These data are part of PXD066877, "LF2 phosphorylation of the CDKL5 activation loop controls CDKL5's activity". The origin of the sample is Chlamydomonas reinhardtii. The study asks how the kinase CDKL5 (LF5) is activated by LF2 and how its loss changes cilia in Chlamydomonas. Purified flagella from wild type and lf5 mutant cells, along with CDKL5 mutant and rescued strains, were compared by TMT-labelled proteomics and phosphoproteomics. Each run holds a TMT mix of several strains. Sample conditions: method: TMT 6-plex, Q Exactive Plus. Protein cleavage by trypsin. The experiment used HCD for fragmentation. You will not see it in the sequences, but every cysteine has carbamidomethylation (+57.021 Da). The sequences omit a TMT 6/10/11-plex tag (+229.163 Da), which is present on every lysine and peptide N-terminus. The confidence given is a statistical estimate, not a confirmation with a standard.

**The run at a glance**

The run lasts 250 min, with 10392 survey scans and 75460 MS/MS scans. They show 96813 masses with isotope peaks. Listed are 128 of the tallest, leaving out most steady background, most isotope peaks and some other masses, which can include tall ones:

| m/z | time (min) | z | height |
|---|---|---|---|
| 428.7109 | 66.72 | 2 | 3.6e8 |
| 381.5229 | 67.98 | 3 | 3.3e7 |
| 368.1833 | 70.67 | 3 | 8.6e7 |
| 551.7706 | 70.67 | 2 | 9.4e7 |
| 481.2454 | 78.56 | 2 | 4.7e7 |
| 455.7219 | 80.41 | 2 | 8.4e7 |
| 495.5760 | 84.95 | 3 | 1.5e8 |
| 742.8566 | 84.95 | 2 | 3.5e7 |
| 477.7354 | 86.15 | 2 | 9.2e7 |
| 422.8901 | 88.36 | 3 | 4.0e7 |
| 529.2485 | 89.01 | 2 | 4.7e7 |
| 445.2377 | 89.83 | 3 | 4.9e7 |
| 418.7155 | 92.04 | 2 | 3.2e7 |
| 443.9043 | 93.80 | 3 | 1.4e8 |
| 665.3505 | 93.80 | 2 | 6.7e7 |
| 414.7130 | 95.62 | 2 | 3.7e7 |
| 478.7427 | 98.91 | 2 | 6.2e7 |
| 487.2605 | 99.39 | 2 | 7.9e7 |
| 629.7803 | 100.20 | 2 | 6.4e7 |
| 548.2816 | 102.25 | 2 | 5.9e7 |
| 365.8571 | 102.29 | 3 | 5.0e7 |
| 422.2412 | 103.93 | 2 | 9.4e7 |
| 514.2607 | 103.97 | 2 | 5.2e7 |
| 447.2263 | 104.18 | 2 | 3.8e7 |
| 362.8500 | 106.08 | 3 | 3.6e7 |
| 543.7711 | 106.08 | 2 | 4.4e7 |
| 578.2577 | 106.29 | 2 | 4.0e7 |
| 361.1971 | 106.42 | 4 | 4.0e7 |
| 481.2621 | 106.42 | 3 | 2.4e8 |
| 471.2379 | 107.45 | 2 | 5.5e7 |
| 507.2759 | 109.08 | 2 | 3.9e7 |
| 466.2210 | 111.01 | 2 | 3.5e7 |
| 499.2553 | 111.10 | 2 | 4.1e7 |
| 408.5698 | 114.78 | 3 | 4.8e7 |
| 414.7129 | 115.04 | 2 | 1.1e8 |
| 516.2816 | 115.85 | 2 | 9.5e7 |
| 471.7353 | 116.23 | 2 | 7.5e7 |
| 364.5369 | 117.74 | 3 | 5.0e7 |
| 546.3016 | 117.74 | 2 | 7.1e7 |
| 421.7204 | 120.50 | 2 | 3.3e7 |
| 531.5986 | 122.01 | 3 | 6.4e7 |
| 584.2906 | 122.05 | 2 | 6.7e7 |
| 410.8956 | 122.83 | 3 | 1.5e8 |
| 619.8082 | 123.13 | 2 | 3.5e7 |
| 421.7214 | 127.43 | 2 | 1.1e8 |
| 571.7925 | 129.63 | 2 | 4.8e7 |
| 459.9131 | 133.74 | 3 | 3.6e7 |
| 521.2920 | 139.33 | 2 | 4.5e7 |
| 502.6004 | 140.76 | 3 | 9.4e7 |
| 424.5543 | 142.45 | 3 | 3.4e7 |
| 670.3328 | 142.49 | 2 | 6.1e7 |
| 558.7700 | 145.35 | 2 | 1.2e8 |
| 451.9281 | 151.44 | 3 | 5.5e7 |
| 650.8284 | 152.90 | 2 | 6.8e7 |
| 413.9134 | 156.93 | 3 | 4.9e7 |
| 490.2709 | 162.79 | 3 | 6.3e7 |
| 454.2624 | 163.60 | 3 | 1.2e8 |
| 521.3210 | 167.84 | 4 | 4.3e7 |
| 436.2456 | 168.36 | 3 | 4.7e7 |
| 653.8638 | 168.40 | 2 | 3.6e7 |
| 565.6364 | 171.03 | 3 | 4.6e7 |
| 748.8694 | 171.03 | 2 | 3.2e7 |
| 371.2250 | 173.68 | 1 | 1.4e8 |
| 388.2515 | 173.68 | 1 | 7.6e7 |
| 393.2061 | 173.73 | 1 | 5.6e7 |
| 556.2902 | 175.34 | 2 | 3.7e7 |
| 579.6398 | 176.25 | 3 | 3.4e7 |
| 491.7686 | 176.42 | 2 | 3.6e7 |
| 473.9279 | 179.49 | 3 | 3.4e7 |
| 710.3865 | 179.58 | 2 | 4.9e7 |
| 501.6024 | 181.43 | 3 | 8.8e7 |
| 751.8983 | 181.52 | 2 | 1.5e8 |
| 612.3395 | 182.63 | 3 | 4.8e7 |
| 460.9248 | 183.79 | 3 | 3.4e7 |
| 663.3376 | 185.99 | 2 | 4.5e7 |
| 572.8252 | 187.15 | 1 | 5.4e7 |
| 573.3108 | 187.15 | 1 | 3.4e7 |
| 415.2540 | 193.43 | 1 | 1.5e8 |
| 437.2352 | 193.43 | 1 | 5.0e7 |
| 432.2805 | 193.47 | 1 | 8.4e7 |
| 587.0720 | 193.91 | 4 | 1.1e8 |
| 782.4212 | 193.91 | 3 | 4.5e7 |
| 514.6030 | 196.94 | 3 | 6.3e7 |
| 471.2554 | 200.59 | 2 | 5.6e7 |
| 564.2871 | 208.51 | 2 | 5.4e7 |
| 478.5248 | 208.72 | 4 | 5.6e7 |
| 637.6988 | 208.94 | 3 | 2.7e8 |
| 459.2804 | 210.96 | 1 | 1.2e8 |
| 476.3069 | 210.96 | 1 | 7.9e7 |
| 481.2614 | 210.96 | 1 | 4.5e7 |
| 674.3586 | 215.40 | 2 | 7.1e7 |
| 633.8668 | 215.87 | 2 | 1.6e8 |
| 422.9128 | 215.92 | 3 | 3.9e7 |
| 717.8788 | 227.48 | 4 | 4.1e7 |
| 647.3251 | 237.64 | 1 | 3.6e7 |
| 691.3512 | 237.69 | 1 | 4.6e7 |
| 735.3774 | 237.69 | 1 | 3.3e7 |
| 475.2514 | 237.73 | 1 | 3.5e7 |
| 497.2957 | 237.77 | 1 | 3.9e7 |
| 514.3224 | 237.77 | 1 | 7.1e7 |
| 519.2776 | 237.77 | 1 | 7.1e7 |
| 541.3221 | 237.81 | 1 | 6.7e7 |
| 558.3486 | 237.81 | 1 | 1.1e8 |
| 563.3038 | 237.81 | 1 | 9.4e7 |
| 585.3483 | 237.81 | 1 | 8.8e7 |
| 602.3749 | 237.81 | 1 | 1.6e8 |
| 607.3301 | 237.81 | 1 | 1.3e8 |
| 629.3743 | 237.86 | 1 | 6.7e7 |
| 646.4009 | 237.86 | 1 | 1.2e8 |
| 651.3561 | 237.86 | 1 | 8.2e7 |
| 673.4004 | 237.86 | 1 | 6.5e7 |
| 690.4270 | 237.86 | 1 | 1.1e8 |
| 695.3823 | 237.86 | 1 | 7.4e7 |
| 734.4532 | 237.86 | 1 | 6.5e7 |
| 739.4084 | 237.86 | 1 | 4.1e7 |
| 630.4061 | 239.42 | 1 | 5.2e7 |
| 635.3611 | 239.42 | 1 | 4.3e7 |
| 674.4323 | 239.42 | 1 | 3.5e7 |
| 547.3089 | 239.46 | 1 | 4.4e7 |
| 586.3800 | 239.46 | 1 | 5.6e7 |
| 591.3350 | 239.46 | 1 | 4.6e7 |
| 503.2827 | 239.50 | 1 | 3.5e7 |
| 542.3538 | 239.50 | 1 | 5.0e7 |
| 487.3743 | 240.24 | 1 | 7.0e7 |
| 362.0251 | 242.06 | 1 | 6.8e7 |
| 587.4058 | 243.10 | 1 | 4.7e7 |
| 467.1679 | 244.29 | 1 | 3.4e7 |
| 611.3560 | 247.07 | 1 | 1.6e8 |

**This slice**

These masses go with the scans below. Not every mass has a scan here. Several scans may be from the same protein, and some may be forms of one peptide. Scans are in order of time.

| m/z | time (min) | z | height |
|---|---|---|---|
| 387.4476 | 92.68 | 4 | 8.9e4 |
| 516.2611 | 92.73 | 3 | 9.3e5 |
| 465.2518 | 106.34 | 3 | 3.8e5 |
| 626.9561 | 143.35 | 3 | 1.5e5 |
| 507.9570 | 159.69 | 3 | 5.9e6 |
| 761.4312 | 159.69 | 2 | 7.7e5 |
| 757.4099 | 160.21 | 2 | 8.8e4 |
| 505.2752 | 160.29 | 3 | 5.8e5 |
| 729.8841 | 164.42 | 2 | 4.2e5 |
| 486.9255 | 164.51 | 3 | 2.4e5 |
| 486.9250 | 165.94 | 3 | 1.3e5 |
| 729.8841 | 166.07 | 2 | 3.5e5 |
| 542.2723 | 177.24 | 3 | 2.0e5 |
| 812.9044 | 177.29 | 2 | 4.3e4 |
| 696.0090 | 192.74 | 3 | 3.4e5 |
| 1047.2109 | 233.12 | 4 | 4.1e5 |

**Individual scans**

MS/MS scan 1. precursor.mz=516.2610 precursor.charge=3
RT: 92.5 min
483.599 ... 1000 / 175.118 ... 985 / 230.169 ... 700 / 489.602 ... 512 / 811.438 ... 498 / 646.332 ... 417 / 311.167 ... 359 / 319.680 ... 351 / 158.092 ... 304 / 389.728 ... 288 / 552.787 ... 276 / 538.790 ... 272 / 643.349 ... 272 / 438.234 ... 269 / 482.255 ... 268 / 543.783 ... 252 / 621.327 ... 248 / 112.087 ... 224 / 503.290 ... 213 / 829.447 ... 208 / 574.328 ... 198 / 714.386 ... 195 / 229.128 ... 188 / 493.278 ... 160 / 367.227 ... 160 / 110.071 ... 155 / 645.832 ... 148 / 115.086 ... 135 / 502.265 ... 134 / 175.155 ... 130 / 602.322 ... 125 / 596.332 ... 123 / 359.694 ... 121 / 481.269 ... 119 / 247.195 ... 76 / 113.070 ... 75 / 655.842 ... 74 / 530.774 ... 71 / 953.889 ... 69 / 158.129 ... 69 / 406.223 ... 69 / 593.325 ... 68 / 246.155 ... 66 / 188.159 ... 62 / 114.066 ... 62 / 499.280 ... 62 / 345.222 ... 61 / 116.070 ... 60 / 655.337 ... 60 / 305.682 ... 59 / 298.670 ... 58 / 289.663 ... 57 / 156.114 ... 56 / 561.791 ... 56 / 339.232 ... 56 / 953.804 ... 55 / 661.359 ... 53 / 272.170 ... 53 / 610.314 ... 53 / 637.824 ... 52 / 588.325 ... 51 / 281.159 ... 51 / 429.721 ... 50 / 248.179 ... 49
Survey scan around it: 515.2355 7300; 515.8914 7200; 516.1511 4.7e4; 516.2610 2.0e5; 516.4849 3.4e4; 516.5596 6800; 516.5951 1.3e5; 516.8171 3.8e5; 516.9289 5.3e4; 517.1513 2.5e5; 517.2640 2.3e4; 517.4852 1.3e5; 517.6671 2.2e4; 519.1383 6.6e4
Matches:
* HDRPAS(+79.97)AGTVAR [99%]
From: Uncharacterized protein (CHLRE_16g667800v5, A0A2K3CUF4)
What each peak is: 483.599 parent-H3PO4+++ | 175.118 y1+ | 230.169 intact tag | 811.438 y9-H3PO4+ | 311.167 b3-NH3++ | 319.680 b3++ | 158.092 y1-NH3+ | 552.787 b9-H3PO4++ | 643.349 y7-H3PO4+ | 438.234 b6-H3PO4++ | 482.255 b2+ | 621.327 b3-NH3+ | 112.087 Imm-R-NH3 | 503.290 y5+ | 574.328 y6+ | 714.386 y8-H3PO4+ | 229.128 y2-NH3+ | 367.227 b1+ | 110.071 Imm-H | 502.265 b8-H3PO4++ | 602.322 b10-H3PO4++ | 359.694 b4-NH3++ | 406.223 y9-H3PO4++ | 246.155 y2+ | 345.222 y3+ | 339.232 a1+

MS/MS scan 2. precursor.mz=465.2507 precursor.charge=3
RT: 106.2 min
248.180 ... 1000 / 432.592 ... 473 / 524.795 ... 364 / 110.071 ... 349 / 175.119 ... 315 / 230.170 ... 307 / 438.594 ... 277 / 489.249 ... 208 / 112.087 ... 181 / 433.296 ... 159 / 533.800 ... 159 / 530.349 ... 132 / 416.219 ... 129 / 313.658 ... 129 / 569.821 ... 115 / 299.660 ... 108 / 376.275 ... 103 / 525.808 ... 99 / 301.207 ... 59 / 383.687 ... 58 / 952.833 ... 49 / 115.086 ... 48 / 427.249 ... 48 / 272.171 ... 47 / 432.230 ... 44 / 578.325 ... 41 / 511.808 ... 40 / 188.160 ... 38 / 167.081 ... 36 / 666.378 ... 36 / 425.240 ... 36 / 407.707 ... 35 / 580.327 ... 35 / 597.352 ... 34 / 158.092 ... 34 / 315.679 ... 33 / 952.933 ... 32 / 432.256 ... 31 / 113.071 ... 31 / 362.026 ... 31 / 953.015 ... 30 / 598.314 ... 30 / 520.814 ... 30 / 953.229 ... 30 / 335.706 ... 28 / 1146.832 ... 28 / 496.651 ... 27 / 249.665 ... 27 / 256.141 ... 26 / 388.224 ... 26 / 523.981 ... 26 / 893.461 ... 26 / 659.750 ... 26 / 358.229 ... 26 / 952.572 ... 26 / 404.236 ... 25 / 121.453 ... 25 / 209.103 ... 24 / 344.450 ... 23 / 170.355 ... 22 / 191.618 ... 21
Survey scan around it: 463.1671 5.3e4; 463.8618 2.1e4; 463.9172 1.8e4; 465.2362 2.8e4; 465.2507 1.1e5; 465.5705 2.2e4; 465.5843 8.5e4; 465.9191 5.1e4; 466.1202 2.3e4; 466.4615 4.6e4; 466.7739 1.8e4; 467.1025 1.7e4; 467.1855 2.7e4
Matches: unassigned

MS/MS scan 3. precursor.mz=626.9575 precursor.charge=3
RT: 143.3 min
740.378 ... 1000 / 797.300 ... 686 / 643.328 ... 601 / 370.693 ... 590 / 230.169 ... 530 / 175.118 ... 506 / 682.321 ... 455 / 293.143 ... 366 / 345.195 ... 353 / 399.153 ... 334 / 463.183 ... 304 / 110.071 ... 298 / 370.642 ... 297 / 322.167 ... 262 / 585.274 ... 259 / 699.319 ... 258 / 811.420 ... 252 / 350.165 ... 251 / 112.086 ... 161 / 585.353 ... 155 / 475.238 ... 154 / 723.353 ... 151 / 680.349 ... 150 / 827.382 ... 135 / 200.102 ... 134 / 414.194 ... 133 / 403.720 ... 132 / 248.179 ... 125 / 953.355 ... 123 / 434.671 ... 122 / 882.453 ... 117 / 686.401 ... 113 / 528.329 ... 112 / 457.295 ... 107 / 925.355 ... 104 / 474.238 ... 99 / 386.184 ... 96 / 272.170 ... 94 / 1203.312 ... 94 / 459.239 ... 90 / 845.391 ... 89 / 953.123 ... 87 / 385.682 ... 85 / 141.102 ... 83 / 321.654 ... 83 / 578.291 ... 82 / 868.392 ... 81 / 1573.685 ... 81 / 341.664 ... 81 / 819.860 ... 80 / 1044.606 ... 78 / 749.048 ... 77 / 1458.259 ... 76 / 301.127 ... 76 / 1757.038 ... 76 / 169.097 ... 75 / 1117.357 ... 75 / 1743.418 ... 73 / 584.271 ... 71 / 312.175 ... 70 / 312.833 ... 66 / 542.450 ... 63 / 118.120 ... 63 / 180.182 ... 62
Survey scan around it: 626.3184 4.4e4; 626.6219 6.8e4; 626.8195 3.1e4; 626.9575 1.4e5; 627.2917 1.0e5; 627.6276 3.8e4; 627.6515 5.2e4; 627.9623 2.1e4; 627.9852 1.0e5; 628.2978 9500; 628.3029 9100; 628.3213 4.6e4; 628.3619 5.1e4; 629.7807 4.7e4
Matches:
* NLAGTS(+79.97)SAGEPSGEHR [55%]
* NLAGTSS(+79.97)AGEPSGEHR [40%]
From: Protein kinase domain-containing protein (CHLRE_19g750647v5, A0A2K3CND9)
What each peak is (top candidate): 230.169 intact tag | 175.118 y1+ | 682.321 y6+ | 293.143 y5++ | 110.071 Imm-H | 585.274 y5+ | 112.086 Imm-R-NH3 | 585.353 b4+ | 686.401 b5+ | 528.329 b3+ | 457.295 b2+ | 868.392 y8+ | 341.664 y6++ | 312.175 y2+

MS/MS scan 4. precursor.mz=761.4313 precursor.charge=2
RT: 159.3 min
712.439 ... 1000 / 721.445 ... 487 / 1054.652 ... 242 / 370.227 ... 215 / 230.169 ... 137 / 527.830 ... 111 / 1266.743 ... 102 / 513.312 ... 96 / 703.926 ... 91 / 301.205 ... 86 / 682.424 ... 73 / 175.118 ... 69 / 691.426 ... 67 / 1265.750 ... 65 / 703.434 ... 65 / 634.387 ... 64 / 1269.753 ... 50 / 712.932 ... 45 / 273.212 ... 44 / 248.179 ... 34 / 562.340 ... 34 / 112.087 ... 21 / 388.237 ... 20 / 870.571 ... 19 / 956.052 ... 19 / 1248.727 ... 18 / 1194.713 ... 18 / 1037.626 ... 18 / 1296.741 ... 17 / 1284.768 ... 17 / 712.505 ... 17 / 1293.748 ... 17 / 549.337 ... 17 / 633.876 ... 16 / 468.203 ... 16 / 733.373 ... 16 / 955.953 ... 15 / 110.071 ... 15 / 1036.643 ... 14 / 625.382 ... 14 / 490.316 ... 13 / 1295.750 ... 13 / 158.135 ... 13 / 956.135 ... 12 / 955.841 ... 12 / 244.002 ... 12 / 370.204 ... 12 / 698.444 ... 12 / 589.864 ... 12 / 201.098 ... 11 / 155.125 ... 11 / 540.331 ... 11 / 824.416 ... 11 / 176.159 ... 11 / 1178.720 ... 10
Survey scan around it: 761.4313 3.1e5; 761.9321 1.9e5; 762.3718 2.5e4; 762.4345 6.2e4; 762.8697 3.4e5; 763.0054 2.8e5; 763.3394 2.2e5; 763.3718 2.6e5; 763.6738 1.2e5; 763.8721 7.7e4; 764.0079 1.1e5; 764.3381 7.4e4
Matches:
* AS(+79.97)PSKPAVAR [99%]
From: Uncharacterized protein (CHLRE_03g188001v5, A0A2K3DY55)
What each peak is: 712.439 parent-H3PO4++ | 1054.652 y8+ | 370.227 b2-H3PO4+ | 230.169 intact tag | 527.830 y8++ | 513.312 y5+ | 301.205 b1+ | 175.118 y1+ | 273.212 a1+ | 562.340 y9-H3PO4++ | 112.087 Imm-R-NH3 | 870.571 y6+ | 1037.626 y8-NH3+ | 468.203 b2+ | 1036.643 y8-H2O+ | 625.382 b9-H3PO4++ | 589.864 b8-H3PO4++ | 540.331 b7-H3PO4++ | 1178.720 b8-H3PO4+

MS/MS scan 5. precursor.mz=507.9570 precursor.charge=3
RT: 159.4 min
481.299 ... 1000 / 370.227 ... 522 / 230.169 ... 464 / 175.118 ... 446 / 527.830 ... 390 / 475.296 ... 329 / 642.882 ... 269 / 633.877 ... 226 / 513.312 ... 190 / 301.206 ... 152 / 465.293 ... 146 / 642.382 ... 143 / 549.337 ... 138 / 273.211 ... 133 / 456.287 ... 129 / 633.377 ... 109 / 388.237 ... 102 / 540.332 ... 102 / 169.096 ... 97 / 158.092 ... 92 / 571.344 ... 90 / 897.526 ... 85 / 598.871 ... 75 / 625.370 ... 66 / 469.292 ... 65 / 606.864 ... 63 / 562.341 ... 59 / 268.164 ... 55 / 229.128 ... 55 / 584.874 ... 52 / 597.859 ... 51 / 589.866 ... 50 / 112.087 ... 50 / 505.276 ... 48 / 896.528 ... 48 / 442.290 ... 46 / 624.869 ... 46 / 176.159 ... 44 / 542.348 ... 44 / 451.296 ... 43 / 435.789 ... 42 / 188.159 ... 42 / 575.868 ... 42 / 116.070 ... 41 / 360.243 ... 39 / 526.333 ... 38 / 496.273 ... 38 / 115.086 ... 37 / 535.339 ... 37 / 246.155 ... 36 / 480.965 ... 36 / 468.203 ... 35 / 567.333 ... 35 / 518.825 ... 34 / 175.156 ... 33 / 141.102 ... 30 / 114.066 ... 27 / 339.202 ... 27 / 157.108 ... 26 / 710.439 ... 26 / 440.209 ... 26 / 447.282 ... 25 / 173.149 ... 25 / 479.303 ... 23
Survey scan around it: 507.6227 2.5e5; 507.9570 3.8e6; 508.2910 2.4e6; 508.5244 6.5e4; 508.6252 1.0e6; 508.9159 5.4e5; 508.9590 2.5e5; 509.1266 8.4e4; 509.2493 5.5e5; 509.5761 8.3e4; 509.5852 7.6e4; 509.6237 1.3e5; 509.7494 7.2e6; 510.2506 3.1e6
Same neutral mass as scan 4, in a different charge state and at about the same time. Recurring here: scan 4's b1+, b2+, y1+, y5+ and y8++.
Matches:
* AS(+79.97)PSKPAVAR [99%]
From: Uncharacterized protein (CHLRE_03g188001v5, A0A2K3DY55)
What each peak is: 370.227 b2-H3PO4+ | 230.169 intact tag | 175.118 y1+ | 527.830 y8++ | 475.296 parent-H3PO4+++ | 513.312 y5+ | 301.206 b1+ | 273.211 a1+ | 456.287 b5-H3PO4++ | 540.332 b7-H3PO4++ | 169.096 internal PA | 158.092 y1-NH3+ | 562.341 y9-H3PO4++ | 268.164 internal PAV | 229.128 y2-NH3+ | 589.866 b8-H3PO4++ | 112.087 Imm-R-NH3 | 505.276 b5++ | 542.348 internal PSK | 435.789 y6++ | 496.273 b5-H2O++ | 246.155 y2+ | 468.203 b2+ | 518.825 y8-H2O++ | 141.102 internal PA-CO | 339.202 internal PAVA | 157.108 y1-H2O+ | 710.439 internal PSKPA | 440.209 a2+ | 479.303 y7++

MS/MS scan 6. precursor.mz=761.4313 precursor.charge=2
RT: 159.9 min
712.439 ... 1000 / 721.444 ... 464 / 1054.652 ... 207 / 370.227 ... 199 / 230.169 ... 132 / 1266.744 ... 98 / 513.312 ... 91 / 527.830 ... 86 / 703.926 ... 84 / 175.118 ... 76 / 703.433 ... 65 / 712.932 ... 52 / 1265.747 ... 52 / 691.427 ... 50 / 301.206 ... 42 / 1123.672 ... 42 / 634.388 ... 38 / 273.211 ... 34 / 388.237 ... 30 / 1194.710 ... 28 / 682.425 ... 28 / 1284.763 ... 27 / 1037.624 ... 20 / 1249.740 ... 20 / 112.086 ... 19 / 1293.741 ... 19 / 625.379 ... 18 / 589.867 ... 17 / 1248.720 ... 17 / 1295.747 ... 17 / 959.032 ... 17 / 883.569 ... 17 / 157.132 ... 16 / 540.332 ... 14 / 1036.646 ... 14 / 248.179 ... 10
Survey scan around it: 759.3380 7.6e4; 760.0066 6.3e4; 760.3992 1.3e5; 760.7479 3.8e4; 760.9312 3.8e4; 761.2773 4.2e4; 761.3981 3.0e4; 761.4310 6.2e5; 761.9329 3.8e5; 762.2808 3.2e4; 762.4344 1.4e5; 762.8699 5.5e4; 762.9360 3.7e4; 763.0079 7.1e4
Same precursor as scan 4. Recurring here: scan 4's b1+, y1+, y5+, y8+ and y8++.
Matches:
* AS(+79.97)PSKPAVAR [99%]
From: Uncharacterized protein (CHLRE_03g188001v5, A0A2K3DY55)
What each peak is: 712.439 parent-H3PO4++ | 1054.652 y8+ | 370.227 b2-H3PO4+ | 230.169 intact tag | 513.312 y5+ | 527.830 y8++ | 175.118 y1+ | 301.206 b1+ | 1123.672 y9-H3PO4+ | 273.211 a1+ | 1037.624 y8-NH3+ | 112.086 Imm-R-NH3 | 625.379 b9-H3PO4++ | 589.867 b8-H3PO4++ | 540.332 b7-H3PO4++ | 1036.646 y8-H2O+

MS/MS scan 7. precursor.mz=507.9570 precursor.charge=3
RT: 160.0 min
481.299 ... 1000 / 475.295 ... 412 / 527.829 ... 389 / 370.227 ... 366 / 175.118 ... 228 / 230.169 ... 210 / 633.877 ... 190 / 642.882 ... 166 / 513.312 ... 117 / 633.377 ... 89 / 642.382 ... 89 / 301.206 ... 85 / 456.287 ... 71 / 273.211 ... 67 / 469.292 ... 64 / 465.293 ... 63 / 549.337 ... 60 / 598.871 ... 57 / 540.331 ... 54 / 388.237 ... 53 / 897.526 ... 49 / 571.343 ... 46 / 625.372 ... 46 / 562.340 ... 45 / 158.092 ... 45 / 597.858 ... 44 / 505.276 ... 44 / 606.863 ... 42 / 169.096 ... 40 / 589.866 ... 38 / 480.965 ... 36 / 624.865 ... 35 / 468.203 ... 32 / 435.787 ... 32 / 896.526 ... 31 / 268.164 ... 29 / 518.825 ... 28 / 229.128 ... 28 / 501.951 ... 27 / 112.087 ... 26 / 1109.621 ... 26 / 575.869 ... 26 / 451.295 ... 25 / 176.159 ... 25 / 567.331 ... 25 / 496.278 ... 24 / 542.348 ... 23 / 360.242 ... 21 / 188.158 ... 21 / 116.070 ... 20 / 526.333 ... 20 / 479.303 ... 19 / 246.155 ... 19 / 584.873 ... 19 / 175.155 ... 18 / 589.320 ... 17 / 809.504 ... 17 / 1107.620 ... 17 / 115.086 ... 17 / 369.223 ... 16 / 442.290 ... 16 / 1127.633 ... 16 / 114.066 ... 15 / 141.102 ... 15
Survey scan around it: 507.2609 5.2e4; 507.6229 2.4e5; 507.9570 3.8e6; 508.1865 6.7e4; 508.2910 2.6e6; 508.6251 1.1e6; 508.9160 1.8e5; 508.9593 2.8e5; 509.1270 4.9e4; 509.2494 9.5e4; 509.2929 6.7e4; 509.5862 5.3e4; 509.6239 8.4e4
The same precursor as scan 5. Shared peaks include scan 5's b2+, b5++, y1+, y2+, y5+, y6++, y7++ and y8++.
Matches:
* AS(+79.97)PSKPAVAR [99%]
From: Uncharacterized protein (CHLRE_03g188001v5, A0A2K3DY55)
What each peak is: 475.295 parent-H3PO4+++ | 527.829 y8++ | 370.227 b2-H3PO4+ | 175.118 y1+ | 230.169 intact tag | 513.312 y5+ | 301.206 b1+ | 456.287 b5-H3PO4++ | 273.211 a1+ | 540.331 b7-H3PO4++ | 562.340 y9-H3PO4++ | 158.092 y1-NH3+ | 505.276 b5++ | 169.096 internal PA | 589.866 b8-H3PO4++ | 468.203 b2+ | 435.787 y6++ | 268.164 internal PAV | 518.825 y8-H2O++ | 229.128 y2-NH3+ | 501.951 parent-H2O+++ | 112.087 Imm-R-NH3 | 542.348 internal PSK | 479.303 y7++ | 246.155 y2+ | 589.320 b7++ | 809.504 internal PSKPAV | 141.102 internal PA-CO

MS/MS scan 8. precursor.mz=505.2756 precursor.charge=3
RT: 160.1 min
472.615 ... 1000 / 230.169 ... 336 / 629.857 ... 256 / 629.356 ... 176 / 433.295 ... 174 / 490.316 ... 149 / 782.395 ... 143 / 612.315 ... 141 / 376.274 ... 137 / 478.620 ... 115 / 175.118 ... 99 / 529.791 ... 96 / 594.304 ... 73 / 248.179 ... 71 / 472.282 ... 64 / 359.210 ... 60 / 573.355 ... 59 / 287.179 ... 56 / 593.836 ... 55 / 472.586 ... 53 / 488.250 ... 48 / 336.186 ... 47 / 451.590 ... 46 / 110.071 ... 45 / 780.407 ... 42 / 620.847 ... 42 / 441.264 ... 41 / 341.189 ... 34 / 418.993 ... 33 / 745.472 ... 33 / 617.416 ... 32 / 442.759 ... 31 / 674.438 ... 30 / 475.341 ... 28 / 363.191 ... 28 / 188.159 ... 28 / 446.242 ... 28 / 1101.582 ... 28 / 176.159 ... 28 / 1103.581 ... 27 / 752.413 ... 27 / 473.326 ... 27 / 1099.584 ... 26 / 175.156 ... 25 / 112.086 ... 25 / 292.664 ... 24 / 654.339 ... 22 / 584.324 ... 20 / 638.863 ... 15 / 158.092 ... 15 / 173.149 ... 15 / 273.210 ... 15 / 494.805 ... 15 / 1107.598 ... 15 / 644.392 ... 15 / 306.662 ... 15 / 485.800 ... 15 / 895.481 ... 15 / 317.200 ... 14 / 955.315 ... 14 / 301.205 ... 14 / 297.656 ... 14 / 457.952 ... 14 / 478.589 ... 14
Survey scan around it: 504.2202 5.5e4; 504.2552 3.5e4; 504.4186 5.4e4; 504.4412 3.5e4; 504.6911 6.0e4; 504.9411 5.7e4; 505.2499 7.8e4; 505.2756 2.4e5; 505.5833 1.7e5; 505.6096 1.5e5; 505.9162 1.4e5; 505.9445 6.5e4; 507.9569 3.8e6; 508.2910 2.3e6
Matches:
* SES(+79.97)RAGLAGK [98%]
From: Uncharacterized protein (CHLRE_03g188001v5, A0A2K3DY55)
What each peak is: 472.615 parent-H3PO4+++ | 230.169 intact tag | 433.295 y2+ | 376.274 y1+ | 336.186 b4-H3PO4++ | 745.472 y6+ | 617.416 y4+ | 674.438 y5+ | 446.242 b2+ | 112.086 Imm-R-NH3 | 485.800 y8-H3PO4++ | 317.200 b1+

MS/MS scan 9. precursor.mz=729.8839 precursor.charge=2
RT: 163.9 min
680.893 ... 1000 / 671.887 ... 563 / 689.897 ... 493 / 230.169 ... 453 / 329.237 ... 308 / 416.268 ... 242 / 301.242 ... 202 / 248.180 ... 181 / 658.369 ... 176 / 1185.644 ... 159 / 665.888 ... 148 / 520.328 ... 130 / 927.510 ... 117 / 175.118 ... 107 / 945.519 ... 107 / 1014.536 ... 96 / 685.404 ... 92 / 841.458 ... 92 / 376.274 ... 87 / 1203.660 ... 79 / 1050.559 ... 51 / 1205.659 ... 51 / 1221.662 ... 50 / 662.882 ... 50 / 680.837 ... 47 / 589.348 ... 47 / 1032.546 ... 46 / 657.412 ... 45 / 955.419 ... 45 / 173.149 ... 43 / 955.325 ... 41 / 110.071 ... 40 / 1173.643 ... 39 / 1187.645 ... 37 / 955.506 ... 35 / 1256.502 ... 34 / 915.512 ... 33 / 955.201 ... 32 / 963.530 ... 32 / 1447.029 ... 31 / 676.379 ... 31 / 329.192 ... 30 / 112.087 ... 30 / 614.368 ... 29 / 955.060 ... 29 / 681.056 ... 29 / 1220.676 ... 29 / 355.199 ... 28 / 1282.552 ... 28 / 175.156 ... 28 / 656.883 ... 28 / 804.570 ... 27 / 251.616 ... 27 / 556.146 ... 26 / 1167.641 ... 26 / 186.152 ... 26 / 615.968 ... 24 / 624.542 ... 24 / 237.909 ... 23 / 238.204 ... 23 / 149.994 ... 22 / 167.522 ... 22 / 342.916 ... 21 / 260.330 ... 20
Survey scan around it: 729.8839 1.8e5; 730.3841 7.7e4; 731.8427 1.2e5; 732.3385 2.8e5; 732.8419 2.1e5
Matches:
* VSPTASS(+79.97)GSK [90%]
* VSPTAS(+79.97)SGSK [10%]
From: Putative sphingomylinase (SM, Q0ZAI8)
What each peak is (top candidate): 680.893 parent-H3PO4++ | 230.169 intact tag | 329.237 b1+ | 416.268 b2+ | 301.242 a1+ | 520.328 y3+ | 945.519 y8-H3PO4+ | 685.404 b5+ | 841.458 b7-H3PO4+ | 376.274 y1+ | 589.348 y4-H3PO4+ | 1032.546 y9-H3PO4+ | 657.412 a5+ | 676.379 y5-H3PO4+ | 614.368 b4+

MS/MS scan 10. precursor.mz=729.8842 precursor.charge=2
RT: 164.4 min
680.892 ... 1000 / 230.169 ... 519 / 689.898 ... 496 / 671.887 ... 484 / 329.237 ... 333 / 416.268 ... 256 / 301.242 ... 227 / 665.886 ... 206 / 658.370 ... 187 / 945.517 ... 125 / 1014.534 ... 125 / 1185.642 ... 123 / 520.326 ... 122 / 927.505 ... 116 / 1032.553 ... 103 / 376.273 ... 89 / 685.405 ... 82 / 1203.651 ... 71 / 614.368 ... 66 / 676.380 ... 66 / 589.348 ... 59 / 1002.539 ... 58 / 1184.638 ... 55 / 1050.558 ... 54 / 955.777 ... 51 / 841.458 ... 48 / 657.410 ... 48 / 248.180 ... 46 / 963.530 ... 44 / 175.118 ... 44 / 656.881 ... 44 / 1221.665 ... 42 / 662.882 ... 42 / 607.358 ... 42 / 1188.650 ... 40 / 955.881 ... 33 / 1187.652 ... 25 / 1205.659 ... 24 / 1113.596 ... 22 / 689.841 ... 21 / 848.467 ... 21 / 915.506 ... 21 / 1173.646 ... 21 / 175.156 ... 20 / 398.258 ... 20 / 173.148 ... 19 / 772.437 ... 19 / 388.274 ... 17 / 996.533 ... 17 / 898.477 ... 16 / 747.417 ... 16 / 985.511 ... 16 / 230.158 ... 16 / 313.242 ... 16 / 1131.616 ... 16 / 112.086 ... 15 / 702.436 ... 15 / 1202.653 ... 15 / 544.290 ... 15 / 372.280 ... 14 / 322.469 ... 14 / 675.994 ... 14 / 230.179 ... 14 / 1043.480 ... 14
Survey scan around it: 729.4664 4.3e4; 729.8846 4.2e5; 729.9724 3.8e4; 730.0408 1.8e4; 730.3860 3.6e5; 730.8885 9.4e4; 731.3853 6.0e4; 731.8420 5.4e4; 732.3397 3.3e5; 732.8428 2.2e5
The same precursor as scan 9. Shared peaks include that scan's b1+, b2+, b4+, b5+, y1+ and y3+.
Matches:
* VSPTASS(+79.97)GSK [75%]
* VSPTAS(+79.97)SGSK [20%]
From: Putative sphingomylinase (SM, Q0ZAI8)
What each peak is (top candidate): 680.892 parent-H3PO4++ | 230.169 intact tag | 329.237 b1+ | 416.268 b2+ | 301.242 a1+ | 945.517 y8-H3PO4+ | 520.326 y3+ | 1032.553 y9-H3PO4+ | 376.273 y1+ | 685.405 b5+ | 614.368 b4+ | 676.380 y5-H3PO4+ | 589.348 y4-H3PO4+ | 841.458 b7-H3PO4+ | 657.410 a5+ | 848.467 y7-H3PO4+ | 398.258 b2-H2O+ | 772.437 b6+ | 388.274 a2+ | 898.477 b8-H3PO4+ | 747.417 y6-H3PO4+ | 985.511 b9-H3PO4+

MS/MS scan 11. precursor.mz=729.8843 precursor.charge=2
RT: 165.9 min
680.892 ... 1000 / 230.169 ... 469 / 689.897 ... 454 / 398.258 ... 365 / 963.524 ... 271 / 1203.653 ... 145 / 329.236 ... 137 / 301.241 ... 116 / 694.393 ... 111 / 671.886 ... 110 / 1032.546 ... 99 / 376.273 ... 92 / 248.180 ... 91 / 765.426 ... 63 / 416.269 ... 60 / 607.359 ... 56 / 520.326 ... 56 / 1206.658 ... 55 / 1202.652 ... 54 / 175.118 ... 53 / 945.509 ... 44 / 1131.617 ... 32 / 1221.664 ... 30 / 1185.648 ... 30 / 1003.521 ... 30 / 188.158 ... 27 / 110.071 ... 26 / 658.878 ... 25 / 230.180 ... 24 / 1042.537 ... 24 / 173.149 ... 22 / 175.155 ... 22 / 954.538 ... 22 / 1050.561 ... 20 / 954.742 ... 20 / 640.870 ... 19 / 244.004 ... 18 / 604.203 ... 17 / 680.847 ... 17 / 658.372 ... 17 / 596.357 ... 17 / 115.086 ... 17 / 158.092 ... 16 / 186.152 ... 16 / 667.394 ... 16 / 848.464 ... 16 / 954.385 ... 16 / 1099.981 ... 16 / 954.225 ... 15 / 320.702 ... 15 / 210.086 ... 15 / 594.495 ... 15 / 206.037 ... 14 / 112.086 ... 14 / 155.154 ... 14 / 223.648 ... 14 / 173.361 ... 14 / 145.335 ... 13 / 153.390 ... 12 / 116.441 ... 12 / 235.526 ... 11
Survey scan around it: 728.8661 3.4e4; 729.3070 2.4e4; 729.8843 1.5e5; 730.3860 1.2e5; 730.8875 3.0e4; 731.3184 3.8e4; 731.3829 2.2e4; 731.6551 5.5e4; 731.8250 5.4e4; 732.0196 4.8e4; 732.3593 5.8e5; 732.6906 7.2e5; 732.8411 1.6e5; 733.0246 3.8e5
Same precursor as scan 9, but 2 min later. A modification may sit on another residue here, which would move the fragments between the two sites. Recurring here: scan 9's b1+, y1+ and y3+.
Matches:
* VS(+79.97)PTASSGSK [95%]
From: Putative sphingomylinase (SM, Q0ZAI8)
What each peak is: 680.892 parent-H3PO4++ | 230.169 intact tag | 398.258 b2-H3PO4+ | 963.524 y8+ | 329.236 b1+ | 301.241 a1+ | 694.393 y5+ | 1032.546 y9-H3PO4+ | 376.273 y1+ | 765.426 y6+ | 607.359 y4+ | 520.326 y3+ | 945.509 y8-H2O+ | 596.357 b4-H3PO4+ | 667.394 b5-H3PO4+ | 848.464 y7-H2O+

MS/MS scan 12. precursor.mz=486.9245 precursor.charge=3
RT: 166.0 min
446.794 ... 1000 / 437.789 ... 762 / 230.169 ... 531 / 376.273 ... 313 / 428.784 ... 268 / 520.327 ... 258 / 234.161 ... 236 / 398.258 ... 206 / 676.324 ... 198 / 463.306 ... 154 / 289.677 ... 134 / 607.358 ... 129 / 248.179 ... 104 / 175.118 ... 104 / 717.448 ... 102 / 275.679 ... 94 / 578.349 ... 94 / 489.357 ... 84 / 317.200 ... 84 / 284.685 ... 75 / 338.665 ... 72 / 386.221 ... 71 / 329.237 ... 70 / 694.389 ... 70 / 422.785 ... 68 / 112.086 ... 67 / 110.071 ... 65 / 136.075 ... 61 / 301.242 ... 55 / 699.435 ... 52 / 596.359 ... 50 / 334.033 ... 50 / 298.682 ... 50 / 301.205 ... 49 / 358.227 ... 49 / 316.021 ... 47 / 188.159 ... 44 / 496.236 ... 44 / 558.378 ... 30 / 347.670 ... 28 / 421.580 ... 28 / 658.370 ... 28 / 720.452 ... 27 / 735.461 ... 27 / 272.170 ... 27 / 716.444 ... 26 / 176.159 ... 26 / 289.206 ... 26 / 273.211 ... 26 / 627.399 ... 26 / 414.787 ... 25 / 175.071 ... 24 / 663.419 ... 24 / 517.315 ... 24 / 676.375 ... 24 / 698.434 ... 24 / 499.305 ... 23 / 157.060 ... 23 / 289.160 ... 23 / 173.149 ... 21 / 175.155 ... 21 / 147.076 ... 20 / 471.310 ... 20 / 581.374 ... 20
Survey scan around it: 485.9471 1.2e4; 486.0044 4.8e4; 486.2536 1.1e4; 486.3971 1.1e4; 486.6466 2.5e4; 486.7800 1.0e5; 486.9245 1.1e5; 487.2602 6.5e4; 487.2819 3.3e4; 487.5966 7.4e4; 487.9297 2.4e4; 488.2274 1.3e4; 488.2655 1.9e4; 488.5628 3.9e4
Same neutral mass as scan 9, at another charge, but 2 min later. A modification may sit on another residue here, which would move the fragments between the two sites. Shared peaks include scan 9's b1+, y1+ and y3+.
Matches:
* VS(+79.97)PTASSGSK [99%]
From: Putative sphingomylinase (SM, Q0ZAI8)
What each peak is: 230.169 intact tag | 376.273 y1+ | 520.327 y3+ | 398.258 b2-H3PO4+ | 676.324 b4-H2O+ | 463.306 y2+ | 607.358 y4+ | 329.237 b1+ | 694.389 y5+ | 301.242 a1+ | 596.359 b4-H3PO4+ | 496.236 b2+ | 676.375 y5-H2O+

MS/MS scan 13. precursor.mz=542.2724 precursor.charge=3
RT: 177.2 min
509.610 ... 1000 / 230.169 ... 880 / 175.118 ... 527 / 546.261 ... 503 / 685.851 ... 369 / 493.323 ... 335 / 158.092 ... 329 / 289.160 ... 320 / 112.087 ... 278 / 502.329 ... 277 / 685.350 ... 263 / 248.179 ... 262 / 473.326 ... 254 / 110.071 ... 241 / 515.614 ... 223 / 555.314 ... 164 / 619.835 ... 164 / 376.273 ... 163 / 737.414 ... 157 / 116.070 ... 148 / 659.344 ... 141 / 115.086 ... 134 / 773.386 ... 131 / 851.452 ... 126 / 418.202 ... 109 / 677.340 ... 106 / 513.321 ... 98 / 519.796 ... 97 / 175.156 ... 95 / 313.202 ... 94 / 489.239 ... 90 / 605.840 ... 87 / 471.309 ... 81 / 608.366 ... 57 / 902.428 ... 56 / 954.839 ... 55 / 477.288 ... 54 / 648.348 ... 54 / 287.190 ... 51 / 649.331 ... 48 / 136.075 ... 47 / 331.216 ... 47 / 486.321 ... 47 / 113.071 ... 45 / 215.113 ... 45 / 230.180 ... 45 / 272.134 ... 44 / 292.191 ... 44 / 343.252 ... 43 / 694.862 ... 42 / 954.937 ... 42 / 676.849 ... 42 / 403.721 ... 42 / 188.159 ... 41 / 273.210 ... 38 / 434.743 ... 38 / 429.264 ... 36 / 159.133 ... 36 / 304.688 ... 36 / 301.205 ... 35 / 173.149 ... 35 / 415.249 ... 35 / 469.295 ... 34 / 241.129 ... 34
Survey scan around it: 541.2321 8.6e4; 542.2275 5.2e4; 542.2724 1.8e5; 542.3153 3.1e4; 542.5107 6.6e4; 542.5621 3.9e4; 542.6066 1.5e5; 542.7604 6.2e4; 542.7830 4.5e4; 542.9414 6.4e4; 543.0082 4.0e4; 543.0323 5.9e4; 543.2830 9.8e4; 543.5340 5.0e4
Matches:
* LGS(+79.97)RENLGAEGGR [99%]
From: Peptidase M14 domain-containing protein (CHLRE_13g572850v5, A0A2K3CZS5)
What each peak is: 509.610 parent-H3PO4+++ | 230.169 intact tag | 175.118 y1+ | 546.261 y6+ | 158.092 y1-NH3+ | 289.160 y3+ | 112.087 Imm-R-NH3 | 555.314 b9-H3PO4++ | 619.835 b10-H3PO4++ | 659.344 y7+ | 773.386 y8+ | 418.202 y4+ | 519.796 b8-H3PO4++ | 313.202 b4-H3PO4++ | 489.239 y5+ | 902.428 y9+ | 648.348 b11-H3PO4++ | 215.113 y2-NH3+ | 272.134 y3-NH3+ | 343.252 b1+ | 676.849 b12-H3PO4++ | 434.743 b6-H3PO4++ | 469.295 b3-H3PO4+

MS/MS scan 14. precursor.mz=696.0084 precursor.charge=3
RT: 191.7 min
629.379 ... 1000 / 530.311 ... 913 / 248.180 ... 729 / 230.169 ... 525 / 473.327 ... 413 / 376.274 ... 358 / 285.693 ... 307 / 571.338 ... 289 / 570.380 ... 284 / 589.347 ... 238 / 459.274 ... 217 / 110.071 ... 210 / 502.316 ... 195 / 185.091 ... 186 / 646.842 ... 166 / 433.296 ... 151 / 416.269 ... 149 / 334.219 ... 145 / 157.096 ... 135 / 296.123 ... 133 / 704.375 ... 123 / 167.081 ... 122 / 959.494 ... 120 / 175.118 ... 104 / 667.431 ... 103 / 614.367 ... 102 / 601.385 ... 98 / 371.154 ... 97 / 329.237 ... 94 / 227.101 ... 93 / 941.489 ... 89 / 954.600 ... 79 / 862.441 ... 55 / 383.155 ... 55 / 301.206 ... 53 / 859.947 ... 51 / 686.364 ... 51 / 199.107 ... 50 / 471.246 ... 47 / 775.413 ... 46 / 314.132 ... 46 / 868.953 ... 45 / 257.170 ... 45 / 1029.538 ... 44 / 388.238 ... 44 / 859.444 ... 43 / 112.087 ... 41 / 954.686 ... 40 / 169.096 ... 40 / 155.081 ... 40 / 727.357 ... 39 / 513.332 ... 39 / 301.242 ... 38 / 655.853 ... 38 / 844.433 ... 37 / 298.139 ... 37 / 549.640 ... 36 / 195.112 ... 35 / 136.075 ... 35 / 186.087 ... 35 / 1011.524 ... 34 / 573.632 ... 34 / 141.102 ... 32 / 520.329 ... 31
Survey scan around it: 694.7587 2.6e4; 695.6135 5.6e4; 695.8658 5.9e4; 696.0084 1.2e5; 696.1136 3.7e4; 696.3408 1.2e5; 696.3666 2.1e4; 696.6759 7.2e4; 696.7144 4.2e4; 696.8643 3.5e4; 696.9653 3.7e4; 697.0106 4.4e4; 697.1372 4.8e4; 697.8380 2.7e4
Matches:
* ASAAVPSESPSADS(+79.97)SGK [70%]
* ASAAVPSESPSADSS(+79.97)GK [30%]
From: Putative sphingomylinase (SM, Q0ZAI8)
What each peak is (top candidate): 629.379 b5+ | 530.311 b4+ | 230.169 intact tag | 376.274 y1+ | 589.347 y4-H3PO4+ | 459.274 b3+ | 502.316 y3-H2O+ | 185.091 internal PS | 433.296 y2+ | 416.269 y2-NH3+ | 157.096 internal PS-CO | 296.123 internal PSE-H2O | 704.375 y5-H3PO4+ | 167.081 internal PS-H2O | 959.494 y8-H3PO4+ | 601.385 a5+ | 371.154 internal PSAD | 862.441 y7-H3PO4+ | 301.206 b1+ | 775.413 y6-H3PO4+ | 314.132 internal PSE | 1029.538 b9+ | 388.238 b2+ | 1011.524 b9-H2O+ | 520.329 y3+

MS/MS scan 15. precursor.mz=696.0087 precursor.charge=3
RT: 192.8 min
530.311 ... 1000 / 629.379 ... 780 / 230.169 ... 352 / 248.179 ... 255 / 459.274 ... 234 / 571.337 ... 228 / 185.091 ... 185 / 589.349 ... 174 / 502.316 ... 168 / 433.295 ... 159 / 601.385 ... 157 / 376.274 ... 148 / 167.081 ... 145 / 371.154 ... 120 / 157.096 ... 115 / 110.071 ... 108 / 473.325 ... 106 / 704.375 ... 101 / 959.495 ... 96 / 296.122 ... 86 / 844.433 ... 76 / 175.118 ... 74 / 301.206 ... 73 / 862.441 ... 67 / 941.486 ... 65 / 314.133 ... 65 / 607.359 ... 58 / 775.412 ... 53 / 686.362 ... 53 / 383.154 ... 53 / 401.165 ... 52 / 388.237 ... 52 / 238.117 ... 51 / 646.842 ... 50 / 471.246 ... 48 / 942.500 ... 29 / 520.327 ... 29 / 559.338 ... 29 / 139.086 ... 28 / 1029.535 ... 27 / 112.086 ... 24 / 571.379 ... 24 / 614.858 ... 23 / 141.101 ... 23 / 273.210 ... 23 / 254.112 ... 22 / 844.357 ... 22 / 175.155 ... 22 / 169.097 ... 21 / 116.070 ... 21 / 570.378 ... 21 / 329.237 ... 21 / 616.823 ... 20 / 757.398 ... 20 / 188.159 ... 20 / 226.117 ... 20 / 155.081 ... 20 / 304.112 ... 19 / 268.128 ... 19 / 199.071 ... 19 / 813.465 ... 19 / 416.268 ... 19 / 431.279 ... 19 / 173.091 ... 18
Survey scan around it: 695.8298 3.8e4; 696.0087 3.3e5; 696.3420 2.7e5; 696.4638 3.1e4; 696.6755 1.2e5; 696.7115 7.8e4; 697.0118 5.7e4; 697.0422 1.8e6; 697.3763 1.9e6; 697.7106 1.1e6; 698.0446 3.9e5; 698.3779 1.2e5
Matches:
* ASAAVPSESPSADS(+79.97)SGK [60%]
* ASAAVPSESPSADSS(+79.97)GK [30%]
* ASAAVPSESPS(+79.97)ADSSGK [10%]
From: Putative sphingomylinase (SM, Q0ZAI8)
What each peak is (top candidate): 530.311 b4+ | 629.379 b5+ | 230.169 intact tag | 459.274 b3+ | 185.091 internal PS | 589.349 y4-H3PO4+ | 502.316 y3-H2O+ | 433.295 y2+ | 601.385 a5+ | 376.274 y1+ | 167.081 internal PS-H2O | 371.154 internal PSAD | 157.096 internal PS-CO | 704.375 y5-H3PO4+ | 959.495 y8-H3PO4+ | 296.122 internal PSE-H2O | 301.206 b1+ | 862.441 y7-H3PO4+ | 314.133 internal PSE | 775.412 y6-H3PO4+ | 401.165 internal PSES | 388.237 b2+ | 942.500 b8+ | 520.327 y3+ | 1029.535 b9+ | 273.210 a1+ | 304.112 internal SES | 813.465 b7+ | 416.268 y2-NH3+ | 431.279 a3+

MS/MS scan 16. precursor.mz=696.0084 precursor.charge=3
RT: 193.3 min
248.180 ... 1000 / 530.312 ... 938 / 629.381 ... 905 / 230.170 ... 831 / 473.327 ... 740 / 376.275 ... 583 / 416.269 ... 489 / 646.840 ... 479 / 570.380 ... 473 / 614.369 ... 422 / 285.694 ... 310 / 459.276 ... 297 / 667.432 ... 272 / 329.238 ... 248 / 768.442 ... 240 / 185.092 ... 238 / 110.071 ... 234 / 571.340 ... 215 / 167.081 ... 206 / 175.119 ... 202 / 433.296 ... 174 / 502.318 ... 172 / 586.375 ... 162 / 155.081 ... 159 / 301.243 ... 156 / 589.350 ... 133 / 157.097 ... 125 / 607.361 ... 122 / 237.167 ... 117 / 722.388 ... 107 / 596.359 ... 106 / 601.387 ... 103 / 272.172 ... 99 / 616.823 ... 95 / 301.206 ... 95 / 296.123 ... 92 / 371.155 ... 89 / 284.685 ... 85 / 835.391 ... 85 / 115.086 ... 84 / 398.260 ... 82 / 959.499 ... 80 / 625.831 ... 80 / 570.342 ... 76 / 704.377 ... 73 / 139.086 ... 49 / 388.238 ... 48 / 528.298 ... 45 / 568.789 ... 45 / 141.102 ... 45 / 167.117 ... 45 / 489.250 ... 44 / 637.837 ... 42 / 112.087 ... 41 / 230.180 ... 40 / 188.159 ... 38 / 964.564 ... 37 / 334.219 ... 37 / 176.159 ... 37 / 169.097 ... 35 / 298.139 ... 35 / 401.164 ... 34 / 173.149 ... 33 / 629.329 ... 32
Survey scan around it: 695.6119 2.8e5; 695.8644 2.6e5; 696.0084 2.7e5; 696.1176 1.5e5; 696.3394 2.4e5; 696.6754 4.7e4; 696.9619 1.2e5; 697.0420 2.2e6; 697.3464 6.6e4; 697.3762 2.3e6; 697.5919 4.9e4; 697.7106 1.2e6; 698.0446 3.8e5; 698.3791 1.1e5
Matches:
* ASAAVPSES(+79.97)PSADSSGK [75%]
* ASAAVPS(+79.97)ESPSADSSGK [15%]
From: Putative sphingomylinase (SM, Q0ZAI8)
What each peak is (top candidate): 530.312 b4+ | 629.381 b5+ | 230.170 intact tag | 376.275 y1+ | 416.269 y2-NH3+ | 459.276 b3+ | 433.296 y2+ | 502.318 y3-H2O+ | 589.350 y4-H2O+ | 607.361 y4+ | 722.388 y5+ | 601.387 a5+ | 301.206 b1+ | 371.155 internal PSAD | 959.499 y8-H2O+ | 704.377 y5-H2O+ | 388.238 b2+

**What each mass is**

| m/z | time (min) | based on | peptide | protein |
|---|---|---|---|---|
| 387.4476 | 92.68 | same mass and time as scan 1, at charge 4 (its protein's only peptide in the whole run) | HDRPAS(+79.97)AGTVAR | Uncharacterized protein (A0A2K3CUF4) (rests on one peptide) |
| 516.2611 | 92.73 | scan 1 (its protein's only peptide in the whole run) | HDRPAS(+79.97)AGTVAR | Uncharacterized protein (A0A2K3CUF4) (rests on one peptide) |
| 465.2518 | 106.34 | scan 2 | unknown | - |
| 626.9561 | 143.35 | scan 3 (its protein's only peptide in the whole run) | NLAGTS(+79.97)SAGEPSGEHR (site uncertain) | Protein kinase domain-containing protein (A0A2K3CND9) (rests on one peptide) |
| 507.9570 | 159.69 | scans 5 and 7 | AS(+79.97)PSKPAVAR | Uncharacterized protein (A0A2K3DY55) |
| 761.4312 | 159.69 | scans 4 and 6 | AS(+79.97)PSKPAVAR | Uncharacterized protein (A0A2K3DY55) |
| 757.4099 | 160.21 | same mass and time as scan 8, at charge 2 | SES(+79.97)RAGLAGK | Uncharacterized protein (A0A2K3DY55) |
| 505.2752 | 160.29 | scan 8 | SES(+79.97)RAGLAGK | Uncharacterized protein (A0A2K3DY55) |
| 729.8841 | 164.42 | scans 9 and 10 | VSPTASS(+79.97)GSK (site uncertain) | Putative sphingomylinase (Q0ZAI8) |
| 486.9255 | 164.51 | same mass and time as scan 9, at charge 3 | VSPTASS(+79.97)GSK (site uncertain) | Putative sphingomylinase (Q0ZAI8) |
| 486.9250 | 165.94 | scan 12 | VS(+79.97)PTASSGSK | Putative sphingomylinase (Q0ZAI8) |
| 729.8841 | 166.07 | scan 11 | VS(+79.97)PTASSGSK | Putative sphingomylinase (Q0ZAI8) |
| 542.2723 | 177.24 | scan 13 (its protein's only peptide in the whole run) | LGS(+79.97)RENLGAEGGR | Peptidase M14 domain-containing protein (A0A2K3CZS5) (rests on one peptide) |
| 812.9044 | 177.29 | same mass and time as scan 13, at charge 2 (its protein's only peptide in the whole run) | LGS(+79.97)RENLGAEGGR | Peptidase M14 domain-containing protein (A0A2K3CZS5) (rests on one peptide) |
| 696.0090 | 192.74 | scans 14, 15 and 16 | ASAAVPSES(+79.97)PSADSSGK (site uncertain) | Putative sphingomylinase (Q0ZAI8) |
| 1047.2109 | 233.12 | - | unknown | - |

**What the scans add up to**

- Scans 4, 5, 6, 7 and 8: 2 peptides of Uncharacterized protein (CHLRE_03g188001v5, A0A2K3DY55). These scans cover residues 432-441 and 449-458 of its 593 residues.
- Scans 9, 10, 11, 12, 14, 15 and 16: 2 peptides of Putative sphingomylinase (SM, Q0ZAI8). These scans cover residues 313-329 and 366-375 of its 530 residues.